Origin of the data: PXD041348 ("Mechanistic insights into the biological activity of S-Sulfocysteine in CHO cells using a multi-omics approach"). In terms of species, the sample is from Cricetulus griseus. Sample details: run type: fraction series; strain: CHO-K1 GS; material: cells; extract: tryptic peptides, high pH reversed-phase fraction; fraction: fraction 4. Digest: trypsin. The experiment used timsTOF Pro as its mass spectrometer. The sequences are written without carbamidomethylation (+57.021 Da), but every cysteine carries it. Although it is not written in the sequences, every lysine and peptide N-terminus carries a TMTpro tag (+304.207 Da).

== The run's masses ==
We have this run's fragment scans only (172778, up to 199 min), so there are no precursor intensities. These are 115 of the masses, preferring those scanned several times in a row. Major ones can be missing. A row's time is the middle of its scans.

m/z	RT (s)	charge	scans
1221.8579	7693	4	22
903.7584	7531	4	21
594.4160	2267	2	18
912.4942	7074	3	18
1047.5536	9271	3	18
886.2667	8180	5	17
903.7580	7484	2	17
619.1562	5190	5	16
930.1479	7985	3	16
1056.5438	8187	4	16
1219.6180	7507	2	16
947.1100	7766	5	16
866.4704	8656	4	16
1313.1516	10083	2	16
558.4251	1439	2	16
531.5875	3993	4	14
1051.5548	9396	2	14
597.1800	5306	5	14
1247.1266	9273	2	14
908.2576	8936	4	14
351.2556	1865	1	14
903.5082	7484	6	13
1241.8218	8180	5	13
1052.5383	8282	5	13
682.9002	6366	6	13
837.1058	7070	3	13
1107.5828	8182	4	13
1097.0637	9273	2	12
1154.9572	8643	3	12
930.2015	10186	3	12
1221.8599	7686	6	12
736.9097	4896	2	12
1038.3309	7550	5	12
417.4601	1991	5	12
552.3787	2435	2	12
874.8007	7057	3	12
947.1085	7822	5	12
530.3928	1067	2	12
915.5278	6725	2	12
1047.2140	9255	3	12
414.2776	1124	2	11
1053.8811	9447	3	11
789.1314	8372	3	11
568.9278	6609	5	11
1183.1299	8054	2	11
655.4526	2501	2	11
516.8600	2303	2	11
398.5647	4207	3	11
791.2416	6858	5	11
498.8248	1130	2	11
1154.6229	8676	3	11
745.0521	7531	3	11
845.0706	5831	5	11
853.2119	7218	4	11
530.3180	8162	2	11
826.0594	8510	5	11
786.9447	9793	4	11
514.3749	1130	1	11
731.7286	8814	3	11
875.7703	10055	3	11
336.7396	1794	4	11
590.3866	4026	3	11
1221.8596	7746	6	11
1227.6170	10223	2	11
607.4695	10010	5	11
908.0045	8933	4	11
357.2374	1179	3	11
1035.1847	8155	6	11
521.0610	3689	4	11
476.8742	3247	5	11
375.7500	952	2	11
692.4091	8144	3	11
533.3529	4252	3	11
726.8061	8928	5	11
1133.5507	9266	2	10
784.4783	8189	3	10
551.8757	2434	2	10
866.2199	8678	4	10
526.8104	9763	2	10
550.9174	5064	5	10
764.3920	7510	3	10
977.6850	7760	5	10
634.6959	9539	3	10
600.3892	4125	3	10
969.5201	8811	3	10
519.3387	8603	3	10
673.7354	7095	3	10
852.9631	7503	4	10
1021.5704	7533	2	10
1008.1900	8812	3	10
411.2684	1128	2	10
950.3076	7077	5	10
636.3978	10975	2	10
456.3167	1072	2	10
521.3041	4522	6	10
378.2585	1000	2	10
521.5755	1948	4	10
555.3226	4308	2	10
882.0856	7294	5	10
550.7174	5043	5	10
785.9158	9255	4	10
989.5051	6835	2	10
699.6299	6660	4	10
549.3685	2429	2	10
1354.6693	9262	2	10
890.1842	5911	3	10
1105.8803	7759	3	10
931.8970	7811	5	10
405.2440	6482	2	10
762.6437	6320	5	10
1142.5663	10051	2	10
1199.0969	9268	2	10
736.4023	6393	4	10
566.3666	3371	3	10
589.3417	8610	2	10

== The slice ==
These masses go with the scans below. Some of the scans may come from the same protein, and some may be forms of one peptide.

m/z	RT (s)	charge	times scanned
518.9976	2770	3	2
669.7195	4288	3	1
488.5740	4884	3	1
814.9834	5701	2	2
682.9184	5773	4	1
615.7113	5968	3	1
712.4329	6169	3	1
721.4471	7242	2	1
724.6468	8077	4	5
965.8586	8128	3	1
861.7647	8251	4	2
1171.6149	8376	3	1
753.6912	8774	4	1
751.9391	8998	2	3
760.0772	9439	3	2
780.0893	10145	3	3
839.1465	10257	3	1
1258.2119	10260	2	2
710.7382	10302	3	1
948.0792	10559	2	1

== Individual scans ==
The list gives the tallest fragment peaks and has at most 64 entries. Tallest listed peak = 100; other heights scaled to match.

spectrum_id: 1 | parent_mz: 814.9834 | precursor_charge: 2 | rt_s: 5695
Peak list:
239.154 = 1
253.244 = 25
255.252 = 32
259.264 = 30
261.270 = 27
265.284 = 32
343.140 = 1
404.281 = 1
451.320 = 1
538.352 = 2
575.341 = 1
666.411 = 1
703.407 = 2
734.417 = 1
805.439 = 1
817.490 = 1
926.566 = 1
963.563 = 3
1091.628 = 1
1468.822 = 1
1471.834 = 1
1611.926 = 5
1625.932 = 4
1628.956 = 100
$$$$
Candidate peptides:
1. VGNQIFQSK (confidence 90%)
From: Extended synaptotagmin-2 (Esyt2, A0A9J7G002)
What each peak is: 451.32: y1, 538.35: y2, 666.41: y3, 926.57: y5, 404.28: b1, 575.34: b3, 703.41: b4, 963.56: b6, 1091.63: b7, 1628.96: precursor

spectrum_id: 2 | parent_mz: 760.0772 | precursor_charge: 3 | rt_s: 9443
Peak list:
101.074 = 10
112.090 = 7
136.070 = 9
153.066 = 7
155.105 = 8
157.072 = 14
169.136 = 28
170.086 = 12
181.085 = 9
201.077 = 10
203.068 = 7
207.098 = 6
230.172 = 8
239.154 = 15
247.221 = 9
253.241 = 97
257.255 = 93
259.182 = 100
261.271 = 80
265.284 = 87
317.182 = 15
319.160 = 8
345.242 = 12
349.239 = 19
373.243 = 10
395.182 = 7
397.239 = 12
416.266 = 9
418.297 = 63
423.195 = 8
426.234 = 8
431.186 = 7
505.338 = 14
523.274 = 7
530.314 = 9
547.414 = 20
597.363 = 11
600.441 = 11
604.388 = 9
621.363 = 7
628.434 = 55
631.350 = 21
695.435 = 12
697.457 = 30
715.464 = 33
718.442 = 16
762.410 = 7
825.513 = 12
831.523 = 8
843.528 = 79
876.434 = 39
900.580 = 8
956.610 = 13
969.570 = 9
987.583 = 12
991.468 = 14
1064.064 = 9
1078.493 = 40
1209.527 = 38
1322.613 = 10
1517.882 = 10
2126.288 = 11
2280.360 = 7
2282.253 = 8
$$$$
Candidate peptides:
1. IPLSQLLMSDNMTINQR (confidence 99%)
From: Extended synaptotagmin-2 (Esyt2, A0A9J7G002)
What each peak is: 631.35: y5, 876.43: y7, 991.47: y8, 1078.49: y9, 1209.53: y10, 1322.61: y11, 418.30: b1, 628.43: b3, 715.46: b4, 843.53: b5, 956.61: b6, 697.46: b4-H2O, 825.51: b5-H2O, 600.44: a3, 426.23: internal PLSQ

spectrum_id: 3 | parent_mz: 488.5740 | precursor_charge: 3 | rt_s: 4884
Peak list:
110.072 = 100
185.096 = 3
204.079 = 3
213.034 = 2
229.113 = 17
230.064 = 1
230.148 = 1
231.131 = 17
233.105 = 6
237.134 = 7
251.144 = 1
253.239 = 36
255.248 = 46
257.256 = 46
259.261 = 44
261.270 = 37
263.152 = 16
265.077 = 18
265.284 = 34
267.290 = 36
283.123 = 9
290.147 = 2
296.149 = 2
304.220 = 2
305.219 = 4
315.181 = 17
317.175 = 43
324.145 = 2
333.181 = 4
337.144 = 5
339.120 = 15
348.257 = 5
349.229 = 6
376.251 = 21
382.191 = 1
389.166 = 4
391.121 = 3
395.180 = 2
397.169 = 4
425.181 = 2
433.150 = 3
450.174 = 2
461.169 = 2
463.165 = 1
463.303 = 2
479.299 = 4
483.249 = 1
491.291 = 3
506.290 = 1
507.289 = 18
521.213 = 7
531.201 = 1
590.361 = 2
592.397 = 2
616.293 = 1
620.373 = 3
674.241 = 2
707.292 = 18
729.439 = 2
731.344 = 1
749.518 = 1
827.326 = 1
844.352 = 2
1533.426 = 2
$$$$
Candidate peptides:
1. AMLHWACDR (confidence 90%)
From: Acyl-CoA-binding domain-containing protein 6 (Acbd6, G3H7I4)
What each peak is: 290.15: y2, 450.17: y3, 521.21: y4, 707.29: y5, 844.35: y6, 376.25: b1, 507.29: b2, 620.37: b3, 433.15: y3-NH3, 827.33: y6-NH3, 348.26: a1, 479.30: a2, 382.19: internal MLH, 395.18: internal HWA, 110.07: immonium H

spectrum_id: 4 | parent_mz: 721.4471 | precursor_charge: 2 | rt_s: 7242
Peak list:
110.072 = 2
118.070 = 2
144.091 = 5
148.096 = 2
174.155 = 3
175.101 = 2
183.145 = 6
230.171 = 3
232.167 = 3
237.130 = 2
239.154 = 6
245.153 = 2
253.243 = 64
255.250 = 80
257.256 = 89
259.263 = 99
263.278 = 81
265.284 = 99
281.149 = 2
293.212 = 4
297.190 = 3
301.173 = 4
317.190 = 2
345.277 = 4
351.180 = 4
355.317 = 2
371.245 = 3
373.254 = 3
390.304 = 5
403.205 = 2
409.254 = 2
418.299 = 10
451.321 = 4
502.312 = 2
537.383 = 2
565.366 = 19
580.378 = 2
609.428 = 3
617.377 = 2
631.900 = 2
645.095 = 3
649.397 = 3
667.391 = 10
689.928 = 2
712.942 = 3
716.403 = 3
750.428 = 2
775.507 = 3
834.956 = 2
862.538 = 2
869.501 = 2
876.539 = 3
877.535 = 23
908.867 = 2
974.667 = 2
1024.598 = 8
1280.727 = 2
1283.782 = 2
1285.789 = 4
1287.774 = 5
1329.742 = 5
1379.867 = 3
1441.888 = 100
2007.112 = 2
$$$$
Candidate peptides:
1. LFPLSEK (confidence 90%)
From: THO complex subunit 1 (H671_2g6398, A0A061IE71)
What each peak is: 451.32: y1, 667.39: y3, 877.54: y5, 1024.60: y6, 418.30: b1, 565.37: b2, 775.51: b4, 862.54: b5, 390.30: a1, 712.94: precursor-NH3 2+, 1441.89: precursor

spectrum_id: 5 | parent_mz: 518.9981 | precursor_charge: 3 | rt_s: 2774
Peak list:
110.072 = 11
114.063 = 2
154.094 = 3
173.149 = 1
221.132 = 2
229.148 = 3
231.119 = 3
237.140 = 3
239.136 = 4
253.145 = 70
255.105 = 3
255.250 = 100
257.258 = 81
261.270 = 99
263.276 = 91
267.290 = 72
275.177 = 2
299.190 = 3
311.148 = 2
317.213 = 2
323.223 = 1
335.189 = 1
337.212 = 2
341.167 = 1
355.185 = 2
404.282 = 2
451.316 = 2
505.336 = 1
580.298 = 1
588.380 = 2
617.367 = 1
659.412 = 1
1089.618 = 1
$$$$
Candidate peptides: no peptide assigned

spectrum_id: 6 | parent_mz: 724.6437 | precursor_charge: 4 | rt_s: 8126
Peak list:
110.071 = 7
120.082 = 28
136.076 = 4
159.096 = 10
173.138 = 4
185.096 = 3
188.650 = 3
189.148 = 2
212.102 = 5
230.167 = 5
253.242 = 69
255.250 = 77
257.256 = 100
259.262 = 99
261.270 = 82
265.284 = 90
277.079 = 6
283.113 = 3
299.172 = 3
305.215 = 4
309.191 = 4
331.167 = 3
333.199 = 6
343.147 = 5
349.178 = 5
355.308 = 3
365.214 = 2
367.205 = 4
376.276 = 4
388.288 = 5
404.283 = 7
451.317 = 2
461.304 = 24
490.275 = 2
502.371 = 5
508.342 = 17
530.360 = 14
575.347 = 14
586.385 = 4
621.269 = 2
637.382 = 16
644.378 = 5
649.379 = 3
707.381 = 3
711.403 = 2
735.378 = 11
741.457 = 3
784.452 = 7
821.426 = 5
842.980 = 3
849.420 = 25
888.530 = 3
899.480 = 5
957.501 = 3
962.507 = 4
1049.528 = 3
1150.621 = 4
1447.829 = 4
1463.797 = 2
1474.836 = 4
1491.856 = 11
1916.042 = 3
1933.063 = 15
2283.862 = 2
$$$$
Candidate peptides:
1. VGNCNIPKPNFFDFEGK (confidence 99%)
From: Acyl-CoA-binding domain-containing protein 6 (Acbd6, G3H7I4)
What each peak is: 451.32: y1, 508.34: y2, 637.38: y3, 784.45: y4, 899.48: y5, 404.28: b1, 461.30: b2, 575.35: b3, 735.38: b4, 849.42: b5, 962.51: b6, 1491.86: b8, 1916.04: y11-H2O, 1474.84: b8-NH3, 842.98: b10-H2O 2+, 707.38: a4, 821.43: a5, 621.27: internal PNFFD, 741.46: internal PKPN, 888.53: internal PKPNF, 120.08: immonium F, 305.22: tag ion

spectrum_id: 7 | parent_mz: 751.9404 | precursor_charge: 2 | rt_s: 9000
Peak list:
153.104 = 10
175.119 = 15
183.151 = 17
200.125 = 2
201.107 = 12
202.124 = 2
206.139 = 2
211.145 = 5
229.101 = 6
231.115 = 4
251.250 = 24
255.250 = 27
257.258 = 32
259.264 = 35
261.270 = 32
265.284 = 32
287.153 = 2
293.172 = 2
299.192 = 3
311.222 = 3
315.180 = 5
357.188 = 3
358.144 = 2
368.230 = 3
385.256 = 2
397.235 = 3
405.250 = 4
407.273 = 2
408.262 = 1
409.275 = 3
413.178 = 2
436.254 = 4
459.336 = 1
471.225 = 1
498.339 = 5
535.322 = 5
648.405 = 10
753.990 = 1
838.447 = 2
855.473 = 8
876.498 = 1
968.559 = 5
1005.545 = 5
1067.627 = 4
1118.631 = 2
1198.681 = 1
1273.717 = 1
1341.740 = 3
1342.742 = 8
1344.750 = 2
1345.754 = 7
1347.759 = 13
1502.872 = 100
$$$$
Candidate peptides:
1. MVLPMELPIR (confidence 90%)
From: Cytochrome c oxidase subunit 2 (COX2, Q8WBA9)
What each peak is: 175.12: y1, 385.26: y3, 498.34: y4, 855.47: y7, 968.56: y8, 1067.63: y9, 436.25: b1, 535.32: b2, 648.41: b3, 876.50: b5, 1005.55: b6, 1118.63: b7, 368.23: y3-NH3, 838.45: y7-NH3, 408.26: a1, 1502.87: precursor

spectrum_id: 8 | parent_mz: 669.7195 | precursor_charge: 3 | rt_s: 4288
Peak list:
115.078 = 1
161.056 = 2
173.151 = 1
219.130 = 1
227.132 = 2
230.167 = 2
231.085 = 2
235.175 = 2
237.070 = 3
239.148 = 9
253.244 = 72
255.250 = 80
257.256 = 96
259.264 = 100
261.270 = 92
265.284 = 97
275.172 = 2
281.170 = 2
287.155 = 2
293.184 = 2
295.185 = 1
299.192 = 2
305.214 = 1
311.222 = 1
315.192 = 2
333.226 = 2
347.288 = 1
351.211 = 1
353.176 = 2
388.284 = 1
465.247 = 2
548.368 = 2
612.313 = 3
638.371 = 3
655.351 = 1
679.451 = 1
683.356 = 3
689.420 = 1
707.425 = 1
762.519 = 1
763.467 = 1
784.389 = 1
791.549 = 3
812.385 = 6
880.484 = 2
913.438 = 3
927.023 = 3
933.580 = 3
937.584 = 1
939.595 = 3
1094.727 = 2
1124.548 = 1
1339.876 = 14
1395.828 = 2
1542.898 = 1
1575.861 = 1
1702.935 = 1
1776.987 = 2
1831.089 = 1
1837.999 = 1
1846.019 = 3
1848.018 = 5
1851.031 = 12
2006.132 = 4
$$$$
Candidate peptides:
1. CFAETPNKK (confidence 90%)
From: 116 kDa U5 small nuclear ribonucleoprotein component (Eftud2, G3HLL4)
What each peak is: 1094.73: y4, 1395.83: y7, 1542.90: y8, 465.25: b1, 612.31: b2, 683.36: b3, 812.39: b4, 913.44: b5, 1124.55: b7, 689.42: y7-H2O 2+, 655.35: a3, 305.21: tag ion

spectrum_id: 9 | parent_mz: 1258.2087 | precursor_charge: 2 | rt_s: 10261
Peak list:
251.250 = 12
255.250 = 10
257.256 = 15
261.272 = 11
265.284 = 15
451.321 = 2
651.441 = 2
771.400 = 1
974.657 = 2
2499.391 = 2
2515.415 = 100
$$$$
Candidate peptides:
1. ILYMMDEINNPIITVK (confidence 60%)
From: Cytochrome c oxidase subunit 2 (COX2, Q8WBA9), if the peptide is right
What each peak is: 451.32: y1, 651.44: y3, 974.66: y6, 2515.42: precursor

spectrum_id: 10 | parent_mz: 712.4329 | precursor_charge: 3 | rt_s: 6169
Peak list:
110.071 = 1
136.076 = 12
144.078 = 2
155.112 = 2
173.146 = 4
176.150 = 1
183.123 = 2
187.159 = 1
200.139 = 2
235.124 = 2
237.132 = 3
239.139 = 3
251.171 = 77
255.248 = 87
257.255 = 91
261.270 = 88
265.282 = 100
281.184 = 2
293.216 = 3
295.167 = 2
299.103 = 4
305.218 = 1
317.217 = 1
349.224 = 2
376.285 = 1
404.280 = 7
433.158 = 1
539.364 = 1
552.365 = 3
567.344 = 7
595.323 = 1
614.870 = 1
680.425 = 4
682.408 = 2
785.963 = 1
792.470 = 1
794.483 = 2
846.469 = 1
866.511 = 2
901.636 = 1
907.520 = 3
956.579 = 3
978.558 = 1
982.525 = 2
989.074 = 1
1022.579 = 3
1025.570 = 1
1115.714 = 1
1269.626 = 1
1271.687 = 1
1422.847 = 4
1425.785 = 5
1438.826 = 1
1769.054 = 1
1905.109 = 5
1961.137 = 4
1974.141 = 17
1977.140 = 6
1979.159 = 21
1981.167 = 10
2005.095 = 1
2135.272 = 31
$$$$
Candidate peptides:
1. VYINLDKETK (confidence 90%)
From: NADH dehydrogenase [ubiquinone] iron-sulfur protein 6, mitochondrial (Ndufs6, A0A8C2M7U3)
What each peak is: 552.37: y2, 614.87: y5 2+, 866.51: y9 2+, 404.28: b1, 567.34: b2, 680.43: b3, 1022.58: b6, 792.47: b8 2+, 1438.83: y7-NH3, 376.29: a1, 2135.27: precursor, 136.08: immonium Y

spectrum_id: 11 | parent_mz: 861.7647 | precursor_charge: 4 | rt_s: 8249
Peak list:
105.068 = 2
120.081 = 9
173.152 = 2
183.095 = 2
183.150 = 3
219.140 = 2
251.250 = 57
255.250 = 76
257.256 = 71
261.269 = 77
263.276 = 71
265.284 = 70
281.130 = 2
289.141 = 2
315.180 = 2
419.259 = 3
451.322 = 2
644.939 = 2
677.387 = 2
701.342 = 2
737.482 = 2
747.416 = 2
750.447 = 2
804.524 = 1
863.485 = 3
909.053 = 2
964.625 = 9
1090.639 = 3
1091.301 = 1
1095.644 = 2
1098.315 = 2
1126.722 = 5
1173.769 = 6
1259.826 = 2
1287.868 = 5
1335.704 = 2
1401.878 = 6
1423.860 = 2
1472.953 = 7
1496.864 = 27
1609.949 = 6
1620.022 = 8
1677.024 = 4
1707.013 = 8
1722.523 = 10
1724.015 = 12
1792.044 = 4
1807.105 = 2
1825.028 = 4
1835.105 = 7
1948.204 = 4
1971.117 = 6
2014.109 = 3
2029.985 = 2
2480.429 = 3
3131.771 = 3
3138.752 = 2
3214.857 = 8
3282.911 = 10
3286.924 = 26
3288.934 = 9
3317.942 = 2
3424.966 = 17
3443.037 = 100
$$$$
Candidate peptides:
1. NIKPLLNAFSQLPGSENEKK (confidence 90%)
From: THO complex subunit 1 (H671_2g6398, A0A061IE71)
What each peak is: 451.32: y1, 1126.72: y4, 1496.86: y8, 1609.95: y9, 1825.03: y11, 2480.43: y17, 419.26: b1, 1287.87: b6, 1472.95: b8, 1620.02: b9, 1835.11: b11, 1948.20: b12, 909.05: b11-H2O 2+, 1722.52: precursor 2+, 120.08: immonium F

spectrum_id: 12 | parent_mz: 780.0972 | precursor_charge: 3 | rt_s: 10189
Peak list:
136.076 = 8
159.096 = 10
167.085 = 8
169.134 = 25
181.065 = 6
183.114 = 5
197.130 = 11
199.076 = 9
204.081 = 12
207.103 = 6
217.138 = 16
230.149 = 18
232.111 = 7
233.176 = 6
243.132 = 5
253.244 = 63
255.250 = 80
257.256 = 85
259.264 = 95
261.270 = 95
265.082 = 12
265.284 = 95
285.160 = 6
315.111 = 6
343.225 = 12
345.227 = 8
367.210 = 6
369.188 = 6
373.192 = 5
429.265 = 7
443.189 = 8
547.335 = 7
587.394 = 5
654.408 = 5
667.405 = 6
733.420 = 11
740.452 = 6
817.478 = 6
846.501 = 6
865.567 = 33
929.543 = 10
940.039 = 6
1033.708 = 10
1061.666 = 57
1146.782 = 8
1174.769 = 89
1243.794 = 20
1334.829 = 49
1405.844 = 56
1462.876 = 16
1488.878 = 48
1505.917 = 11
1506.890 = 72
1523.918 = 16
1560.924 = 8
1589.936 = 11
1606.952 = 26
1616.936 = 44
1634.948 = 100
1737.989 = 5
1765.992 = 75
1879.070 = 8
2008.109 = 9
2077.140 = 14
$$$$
Candidate peptides:
1. LEWLTLMPDAANLDK (confidence 45%)
2. PFSPPVTSNTSPPPTAPLAR (confidence 20%)
More than one sequence is compatible with the scan.
From: Extended synaptotagmin-2 (Esyt2, A0A9J7G002), if the peptide is right
What each peak is for the first candidate: 547.34: b2, 733.42: b3, 846.50: b4, 929.54: b5-H2O

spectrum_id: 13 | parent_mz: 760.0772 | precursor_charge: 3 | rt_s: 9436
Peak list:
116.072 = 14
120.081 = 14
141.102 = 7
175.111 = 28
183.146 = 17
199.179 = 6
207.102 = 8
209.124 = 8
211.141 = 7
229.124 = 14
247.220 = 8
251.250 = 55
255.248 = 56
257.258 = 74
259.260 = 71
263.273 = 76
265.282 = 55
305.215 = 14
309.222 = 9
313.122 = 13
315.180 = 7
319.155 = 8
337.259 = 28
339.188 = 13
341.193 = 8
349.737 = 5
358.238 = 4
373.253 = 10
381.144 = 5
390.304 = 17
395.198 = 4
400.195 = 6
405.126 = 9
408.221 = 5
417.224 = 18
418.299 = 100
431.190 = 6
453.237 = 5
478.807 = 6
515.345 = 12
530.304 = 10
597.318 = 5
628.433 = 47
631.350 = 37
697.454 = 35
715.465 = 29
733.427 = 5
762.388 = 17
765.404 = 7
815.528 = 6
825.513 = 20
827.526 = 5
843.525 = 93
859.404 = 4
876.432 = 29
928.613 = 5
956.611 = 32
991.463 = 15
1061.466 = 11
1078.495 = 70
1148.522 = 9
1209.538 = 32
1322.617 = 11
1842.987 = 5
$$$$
The same precursor as scan 2 and at about the same time. Shared peaks include that scan's b5, b6, y5, y7, y8, y9, y10 and y11.
Candidate peptides:
1. IPLSQLLMSDNMTINQR (confidence 99%)
From: Extended synaptotagmin-2 (Esyt2, A0A9J7G002)
What each peak is: 417.22: y3, 530.30: y4, 631.35: y5, 762.39: y6, 876.43: y7, 991.46: y8, 1078.50: y9, 1209.54: y10, 1322.62: y11, 418.30: b1, 515.35: b2, 628.43: b3, 715.47: b4, 843.53: b5, 956.61: b6, 400.20: y3-NH3, 859.40: y7-NH3, 1061.47: y9-NH3, 697.45: b4-H2O, 825.51: b5-H2O, 390.30: a1, 815.53: a5, 928.61: a6, 305.22: tag ion

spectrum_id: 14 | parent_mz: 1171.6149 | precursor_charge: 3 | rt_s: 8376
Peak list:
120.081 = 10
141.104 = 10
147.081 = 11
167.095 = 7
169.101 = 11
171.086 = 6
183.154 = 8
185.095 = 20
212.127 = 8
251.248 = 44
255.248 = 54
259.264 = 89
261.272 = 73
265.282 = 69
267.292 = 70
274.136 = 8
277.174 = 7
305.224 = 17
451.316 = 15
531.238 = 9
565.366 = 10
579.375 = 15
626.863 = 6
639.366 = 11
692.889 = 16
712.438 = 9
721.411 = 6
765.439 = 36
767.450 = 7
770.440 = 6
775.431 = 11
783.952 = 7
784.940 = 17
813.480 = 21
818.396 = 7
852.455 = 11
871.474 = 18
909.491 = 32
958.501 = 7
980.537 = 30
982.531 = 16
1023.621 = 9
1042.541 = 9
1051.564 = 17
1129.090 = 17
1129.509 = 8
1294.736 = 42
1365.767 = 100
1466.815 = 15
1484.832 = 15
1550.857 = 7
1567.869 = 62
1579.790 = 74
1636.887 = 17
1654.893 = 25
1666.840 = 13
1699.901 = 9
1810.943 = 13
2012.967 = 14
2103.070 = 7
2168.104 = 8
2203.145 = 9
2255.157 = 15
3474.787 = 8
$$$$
Candidate peptides:
1. FLFTPLSTTATTSSSSPATASTAAGSGEQK (confidence 90%)
From: Bromodomain PHD finger transcription factor (A0A8C2MH82)
What each peak is: 451.32: y1, 579.38: y2, 765.44: y4, 909.49: y6, 980.54: y7, 1051.56: y8, 1666.84: y15, 565.37: b2, 712.44: b3, 813.48: b4, 1023.62: b6, 1484.83: b11, 2203.15: b19, 1294.74: b9-H2O, 1365.77: b10-H2O, 1466.82: b11-H2O, 1567.87: b12-H2O, 1654.89: b13-H2O, 120.08: immonium F

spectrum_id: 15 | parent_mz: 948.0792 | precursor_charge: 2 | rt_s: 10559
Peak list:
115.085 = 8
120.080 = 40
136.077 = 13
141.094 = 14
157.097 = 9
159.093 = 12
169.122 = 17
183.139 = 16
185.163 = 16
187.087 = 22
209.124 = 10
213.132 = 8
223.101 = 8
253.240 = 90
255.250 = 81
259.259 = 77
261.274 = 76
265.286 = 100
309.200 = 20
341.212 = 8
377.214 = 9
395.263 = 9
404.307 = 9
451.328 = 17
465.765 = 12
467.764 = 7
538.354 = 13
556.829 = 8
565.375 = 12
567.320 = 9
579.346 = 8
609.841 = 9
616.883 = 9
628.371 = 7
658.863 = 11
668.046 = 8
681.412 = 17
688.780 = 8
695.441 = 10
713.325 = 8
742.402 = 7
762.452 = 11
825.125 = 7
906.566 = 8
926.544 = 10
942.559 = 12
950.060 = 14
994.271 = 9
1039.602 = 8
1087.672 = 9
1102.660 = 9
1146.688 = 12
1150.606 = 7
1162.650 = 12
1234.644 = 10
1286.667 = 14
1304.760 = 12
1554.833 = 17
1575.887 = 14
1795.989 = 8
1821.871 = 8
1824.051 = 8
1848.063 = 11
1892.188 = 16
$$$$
Candidate peptides: unassigned

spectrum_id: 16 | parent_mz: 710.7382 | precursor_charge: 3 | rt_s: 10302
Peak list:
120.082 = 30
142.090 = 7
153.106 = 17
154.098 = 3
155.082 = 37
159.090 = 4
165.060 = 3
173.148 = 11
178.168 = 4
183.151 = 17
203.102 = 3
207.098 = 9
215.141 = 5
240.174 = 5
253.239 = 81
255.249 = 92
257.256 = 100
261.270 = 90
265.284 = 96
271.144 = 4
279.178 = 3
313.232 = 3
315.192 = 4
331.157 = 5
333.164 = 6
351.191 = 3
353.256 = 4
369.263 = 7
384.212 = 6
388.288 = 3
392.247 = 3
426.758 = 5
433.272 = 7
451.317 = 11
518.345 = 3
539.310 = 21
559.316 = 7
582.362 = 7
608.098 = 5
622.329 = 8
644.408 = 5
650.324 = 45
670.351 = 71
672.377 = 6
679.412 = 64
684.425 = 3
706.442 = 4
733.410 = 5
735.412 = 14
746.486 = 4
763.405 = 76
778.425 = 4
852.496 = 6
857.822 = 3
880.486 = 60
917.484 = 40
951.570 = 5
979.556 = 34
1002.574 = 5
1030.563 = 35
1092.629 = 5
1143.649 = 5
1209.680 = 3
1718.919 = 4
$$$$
Candidate peptides:
1. SFMPIVLEMVPMK (confidence 99%)
From: Cytochrome c oxidase subunit 2 (COX2, Q8WBA9)
What each peak is: 451.32: y1, 582.36: y2, 679.41: y3, 392.25: b1, 539.31: b2, 670.35: b3, 880.49: b5, 979.56: b6, 1092.63: b7, 852.50: a5, 120.08: immonium F

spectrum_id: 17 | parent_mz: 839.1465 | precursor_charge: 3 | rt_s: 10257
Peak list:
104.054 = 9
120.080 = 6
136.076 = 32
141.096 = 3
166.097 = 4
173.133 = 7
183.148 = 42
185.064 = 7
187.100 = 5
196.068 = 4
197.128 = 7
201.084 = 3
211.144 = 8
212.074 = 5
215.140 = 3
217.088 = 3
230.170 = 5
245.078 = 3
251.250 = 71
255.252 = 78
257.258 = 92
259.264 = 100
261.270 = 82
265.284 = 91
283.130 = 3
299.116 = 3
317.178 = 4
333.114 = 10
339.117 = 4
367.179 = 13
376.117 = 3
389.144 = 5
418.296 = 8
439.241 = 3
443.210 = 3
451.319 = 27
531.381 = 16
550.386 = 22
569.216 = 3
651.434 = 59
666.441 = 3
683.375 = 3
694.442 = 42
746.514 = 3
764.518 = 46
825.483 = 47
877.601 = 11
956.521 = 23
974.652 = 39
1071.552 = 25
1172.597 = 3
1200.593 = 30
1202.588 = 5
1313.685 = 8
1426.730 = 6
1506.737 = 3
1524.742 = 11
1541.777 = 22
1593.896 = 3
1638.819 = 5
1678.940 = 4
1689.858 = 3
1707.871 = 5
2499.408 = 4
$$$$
Candidate peptides:
1. ILYMMDEINNPIITVK (confidence 99%)
From: Cytochrome c oxidase subunit 2 (COX2, Q8WBA9)
What each peak is: 451.32: y1, 550.39: y2, 651.43: y3, 764.52: y4, 877.60: y5, 974.65: y6, 418.30: b1, 531.38: b2, 694.44: b3, 825.48: b4, 956.52: b5, 1071.55: b6, 1200.59: b7, 1313.69: b8, 1638.82: b11, 746.51: y4-H2O, 1524.74: b10-NH3, 1172.60: a7, 183.15: internal PI-CO, 197.13: internal IT-H2O, 211.14: internal PI, 215.14: internal IT, 245.08: internal DE, 376.12: internal MDE, 104.05: immonium M, 136.08: immonium Y

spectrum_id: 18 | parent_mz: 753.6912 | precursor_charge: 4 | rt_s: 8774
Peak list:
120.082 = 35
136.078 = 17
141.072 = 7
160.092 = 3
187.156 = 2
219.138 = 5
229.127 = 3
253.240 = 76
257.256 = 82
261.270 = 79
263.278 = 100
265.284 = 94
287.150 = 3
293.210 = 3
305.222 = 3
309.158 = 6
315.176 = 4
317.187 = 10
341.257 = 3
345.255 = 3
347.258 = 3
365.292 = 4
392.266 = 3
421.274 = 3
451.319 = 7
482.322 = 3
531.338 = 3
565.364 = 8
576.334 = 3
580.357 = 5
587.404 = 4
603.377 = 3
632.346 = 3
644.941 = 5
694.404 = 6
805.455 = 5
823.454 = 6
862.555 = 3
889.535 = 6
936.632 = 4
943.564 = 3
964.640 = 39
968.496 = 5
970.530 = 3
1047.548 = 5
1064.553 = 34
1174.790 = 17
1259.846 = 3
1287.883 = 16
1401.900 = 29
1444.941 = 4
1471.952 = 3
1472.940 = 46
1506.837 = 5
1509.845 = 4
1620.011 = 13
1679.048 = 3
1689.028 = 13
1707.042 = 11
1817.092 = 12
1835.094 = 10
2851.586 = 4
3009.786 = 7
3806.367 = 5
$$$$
Compared with scan 11, the neutral mass is about 432.29 Da lighter. Recurring here: scan 11's b8, b9, b11 and y1. Shifted by that mass: scan 11's y8 to 1064.55 (y7 here).
Candidate peptides:
1. NIKPLLNAFSQLPGSENEK (confidence 99%)
From: THO complex subunit 1 (H671_2g6398, A0A061IE71)
What each peak is: 451.32: y1, 580.36: y2, 694.40: y3, 823.45: y4, 1064.55: y7, 964.64: b3, 1174.79: b5, 1401.90: b7, 1472.94: b8, 1620.01: b9, 1707.04: b10, 1835.09: b11, 1689.03: b10-H2O, 1817.09: b11-H2O, 1444.94: a8, 1679.05: a10, 120.08: immonium F

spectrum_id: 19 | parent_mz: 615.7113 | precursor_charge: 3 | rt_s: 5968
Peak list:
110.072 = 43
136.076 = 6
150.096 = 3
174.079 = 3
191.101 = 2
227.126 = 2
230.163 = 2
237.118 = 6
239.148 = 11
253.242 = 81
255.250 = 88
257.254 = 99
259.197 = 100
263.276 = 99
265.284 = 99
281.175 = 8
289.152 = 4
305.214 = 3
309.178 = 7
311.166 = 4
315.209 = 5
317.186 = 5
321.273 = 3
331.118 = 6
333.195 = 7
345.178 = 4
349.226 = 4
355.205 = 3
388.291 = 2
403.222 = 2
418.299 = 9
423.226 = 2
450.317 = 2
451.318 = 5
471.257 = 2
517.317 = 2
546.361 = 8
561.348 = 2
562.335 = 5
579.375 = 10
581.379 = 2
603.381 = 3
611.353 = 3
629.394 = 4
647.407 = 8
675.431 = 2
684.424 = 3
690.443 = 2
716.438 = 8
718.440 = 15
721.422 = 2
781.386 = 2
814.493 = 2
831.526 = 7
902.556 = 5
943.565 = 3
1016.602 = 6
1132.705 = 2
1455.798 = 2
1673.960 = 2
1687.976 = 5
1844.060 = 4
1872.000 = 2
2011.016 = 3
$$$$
Candidate peptides:
1. LQTALANLHQK (confidence 99%)
From: eIF-2-alpha kinase GCN2 (Eif2ak4, A0A8C2LFT9)
What each peak is: 451.32: y1, 579.38: y2, 716.44: y3, 943.57: y5, 418.30: b1, 546.36: b2, 647.41: b3, 718.44: b4, 831.53: b5, 902.56: b6, 1016.60: b7, 629.39: b3-H2O, 814.49: b5-NH3, 690.44: a4, 110.07: immonium H, 305.21: tag ion

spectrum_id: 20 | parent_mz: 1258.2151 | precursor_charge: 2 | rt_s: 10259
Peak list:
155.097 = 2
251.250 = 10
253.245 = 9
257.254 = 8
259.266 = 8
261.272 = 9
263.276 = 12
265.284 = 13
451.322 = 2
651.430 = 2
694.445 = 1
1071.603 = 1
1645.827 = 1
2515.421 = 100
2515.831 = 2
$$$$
The same neutral mass as scan 17, at another charge and at about the same time. Shared peaks include that scan's b3, y1 and y3.
Candidate peptides:
1. ILYMMDEINNPIITVK (confidence 60%)
From: Cytochrome c oxidase subunit 2 (COX2, Q8WBA9), if the peptide is right
What each peak is: 451.32: y1, 651.43: y3, 694.45: b3, 2515.42: precursor

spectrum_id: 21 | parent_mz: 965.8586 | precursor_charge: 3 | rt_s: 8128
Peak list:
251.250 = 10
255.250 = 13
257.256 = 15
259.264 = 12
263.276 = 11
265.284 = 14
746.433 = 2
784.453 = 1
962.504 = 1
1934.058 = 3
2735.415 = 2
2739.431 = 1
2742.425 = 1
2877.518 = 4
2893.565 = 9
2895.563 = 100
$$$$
Candidate peptides:
1. VGNCNIPKPNFFDFEGK (confidence 60%)
From: Acyl-CoA-binding domain-containing protein 6 (Acbd6, G3H7I4), if the peptide is right
What each peak is: 784.45: y4, 1934.06: y11, 962.50: b6, 746.43: b8 2+, 2895.56: precursor

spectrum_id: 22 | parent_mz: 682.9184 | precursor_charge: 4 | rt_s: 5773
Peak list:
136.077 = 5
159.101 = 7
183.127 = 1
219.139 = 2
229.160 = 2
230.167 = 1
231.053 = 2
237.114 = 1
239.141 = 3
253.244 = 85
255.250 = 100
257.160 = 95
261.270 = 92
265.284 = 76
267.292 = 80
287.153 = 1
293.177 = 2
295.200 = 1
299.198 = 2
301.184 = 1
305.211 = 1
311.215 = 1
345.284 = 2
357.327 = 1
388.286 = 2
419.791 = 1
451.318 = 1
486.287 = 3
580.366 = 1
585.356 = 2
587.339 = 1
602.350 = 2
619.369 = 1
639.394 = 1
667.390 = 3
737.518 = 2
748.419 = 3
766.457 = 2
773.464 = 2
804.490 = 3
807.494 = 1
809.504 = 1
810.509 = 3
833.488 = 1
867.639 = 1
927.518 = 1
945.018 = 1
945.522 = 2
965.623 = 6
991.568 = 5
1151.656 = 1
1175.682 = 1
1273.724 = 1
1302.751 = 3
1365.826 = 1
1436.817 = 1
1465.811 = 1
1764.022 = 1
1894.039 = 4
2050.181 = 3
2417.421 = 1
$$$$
Candidate peptides:
1. KLDPGWKPQVSEK (confidence 90%)
From: Acyl-CoA-binding domain-containing protein 6 (Acbd6, G3H7I4)
What each peak is: 451.32: y1, 580.37: y2, 667.39: y3, 766.46: y4, 991.57: y6, 1764.02: y10, 737.52: b1, 965.62: b3, 305.21: tag ion

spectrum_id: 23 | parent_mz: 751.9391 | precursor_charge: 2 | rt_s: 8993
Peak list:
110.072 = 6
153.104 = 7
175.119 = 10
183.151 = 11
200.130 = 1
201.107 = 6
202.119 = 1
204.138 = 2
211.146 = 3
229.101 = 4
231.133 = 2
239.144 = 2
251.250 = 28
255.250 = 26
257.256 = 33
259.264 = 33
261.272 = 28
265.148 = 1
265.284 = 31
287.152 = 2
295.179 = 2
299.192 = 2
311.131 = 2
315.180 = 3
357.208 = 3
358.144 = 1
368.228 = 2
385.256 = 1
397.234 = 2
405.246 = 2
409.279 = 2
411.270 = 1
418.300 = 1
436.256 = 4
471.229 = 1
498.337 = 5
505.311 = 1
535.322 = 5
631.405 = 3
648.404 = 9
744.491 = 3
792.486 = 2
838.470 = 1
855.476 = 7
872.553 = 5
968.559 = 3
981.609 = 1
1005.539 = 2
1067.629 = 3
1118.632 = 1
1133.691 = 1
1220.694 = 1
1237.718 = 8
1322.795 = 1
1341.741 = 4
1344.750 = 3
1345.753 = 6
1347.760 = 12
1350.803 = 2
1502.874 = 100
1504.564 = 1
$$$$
Same precursor as scan 7 and at about the same time. Shared peaks include that scan's b6, b7, y1, y3, y4, y7, y8 and y9.
Candidate peptides:
1. MVLPMELPIR (confidence 90%)
From: Cytochrome c oxidase subunit 2 (COX2, Q8WBA9)
What each peak is: 175.12: y1, 385.26: y3, 498.34: y4, 855.48: y7, 968.56: y8, 1067.63: y9, 436.26: b1, 535.32: b2, 648.40: b3, 1005.54: b6, 1118.63: b7, 368.23: y3-NH3, 1502.87: precursor

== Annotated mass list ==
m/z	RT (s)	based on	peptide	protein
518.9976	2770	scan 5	not assigned	-
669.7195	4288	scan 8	CFAETPNKK	Eftud2
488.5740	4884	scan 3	AMLHWACDR	Acbd6
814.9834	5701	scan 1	VGNQIFQSK	Esyt2
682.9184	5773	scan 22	KLDPGWKPQVSEK	Acbd6
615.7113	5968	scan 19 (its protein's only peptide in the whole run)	LQTALANLHQK	Eif2ak4 (rests on one peptide)
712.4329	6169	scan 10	VYINLDKETK	Ndufs6
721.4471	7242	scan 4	LFPLSEK	THO complex subunit 1 (A0A061IE71)
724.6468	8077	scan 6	VGNCNIPKPNFFDFEGK	Acbd6
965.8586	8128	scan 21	VGNCNIPKPNFFDFEGK (uncertain)	Acbd6, if the peptide is right
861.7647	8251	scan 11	NIKPLLNAFSQLPGSENEKK	THO complex subunit 1 (A0A061IE71)
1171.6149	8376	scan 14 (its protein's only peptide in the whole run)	FLFTPLSTTATTSSSSPATASTAAGSGEQK	Bromodomain PHD finger transcription factor (A0A8C2MH82) (rests on one peptide)
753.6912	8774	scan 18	NIKPLLNAFSQLPGSENEK	THO complex subunit 1 (A0A061IE71)
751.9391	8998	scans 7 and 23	MVLPMELPIR	COX2
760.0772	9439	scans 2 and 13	IPLSQLLMSDNMTINQR	Esyt2
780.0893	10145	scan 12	LEWLTLMPDAANLDK (only a guess)	Esyt2, if the peptide is right
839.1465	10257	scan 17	ILYMMDEINNPIITVK	COX2
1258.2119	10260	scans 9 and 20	ILYMMDEINNPIITVK (uncertain)	COX2, if the peptide is right
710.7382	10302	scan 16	SFMPIVLEMVPMK	COX2
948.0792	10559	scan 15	not assigned	-

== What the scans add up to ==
- Scans 1, 2 and 13: 2 peptides of Extended synaptotagmin-2 (Esyt2, A0A9J7G002). These scans cover residues 346-354 and 563-579 of its 865 residues. Scan 12 may belong here too.
- Scans 3, 6 and 22: 3 peptides of Acyl-CoA-binding domain-containing protein 6 (Acbd6, G3H7I4). These scans cover residues 77-93, 120-132 and 194-202 of its 282 residues. Scan 21 may belong here too.
- Scans 4, 11 and 18: 3 peptides of THO complex subunit 1 (H671_2g6398, A0A061IE71). These scans cover residues 50-69 and 187-193 of its 680 residues.
- Scans 7, 16, 17 and 23: 3 peptides of Cytochrome c oxidase subunit 2 (COX2, Q8WBA9). These scans cover residues 83-98, 142-151 and 205-217 of its 227 residues. Scans 9 and 20 may belong here too.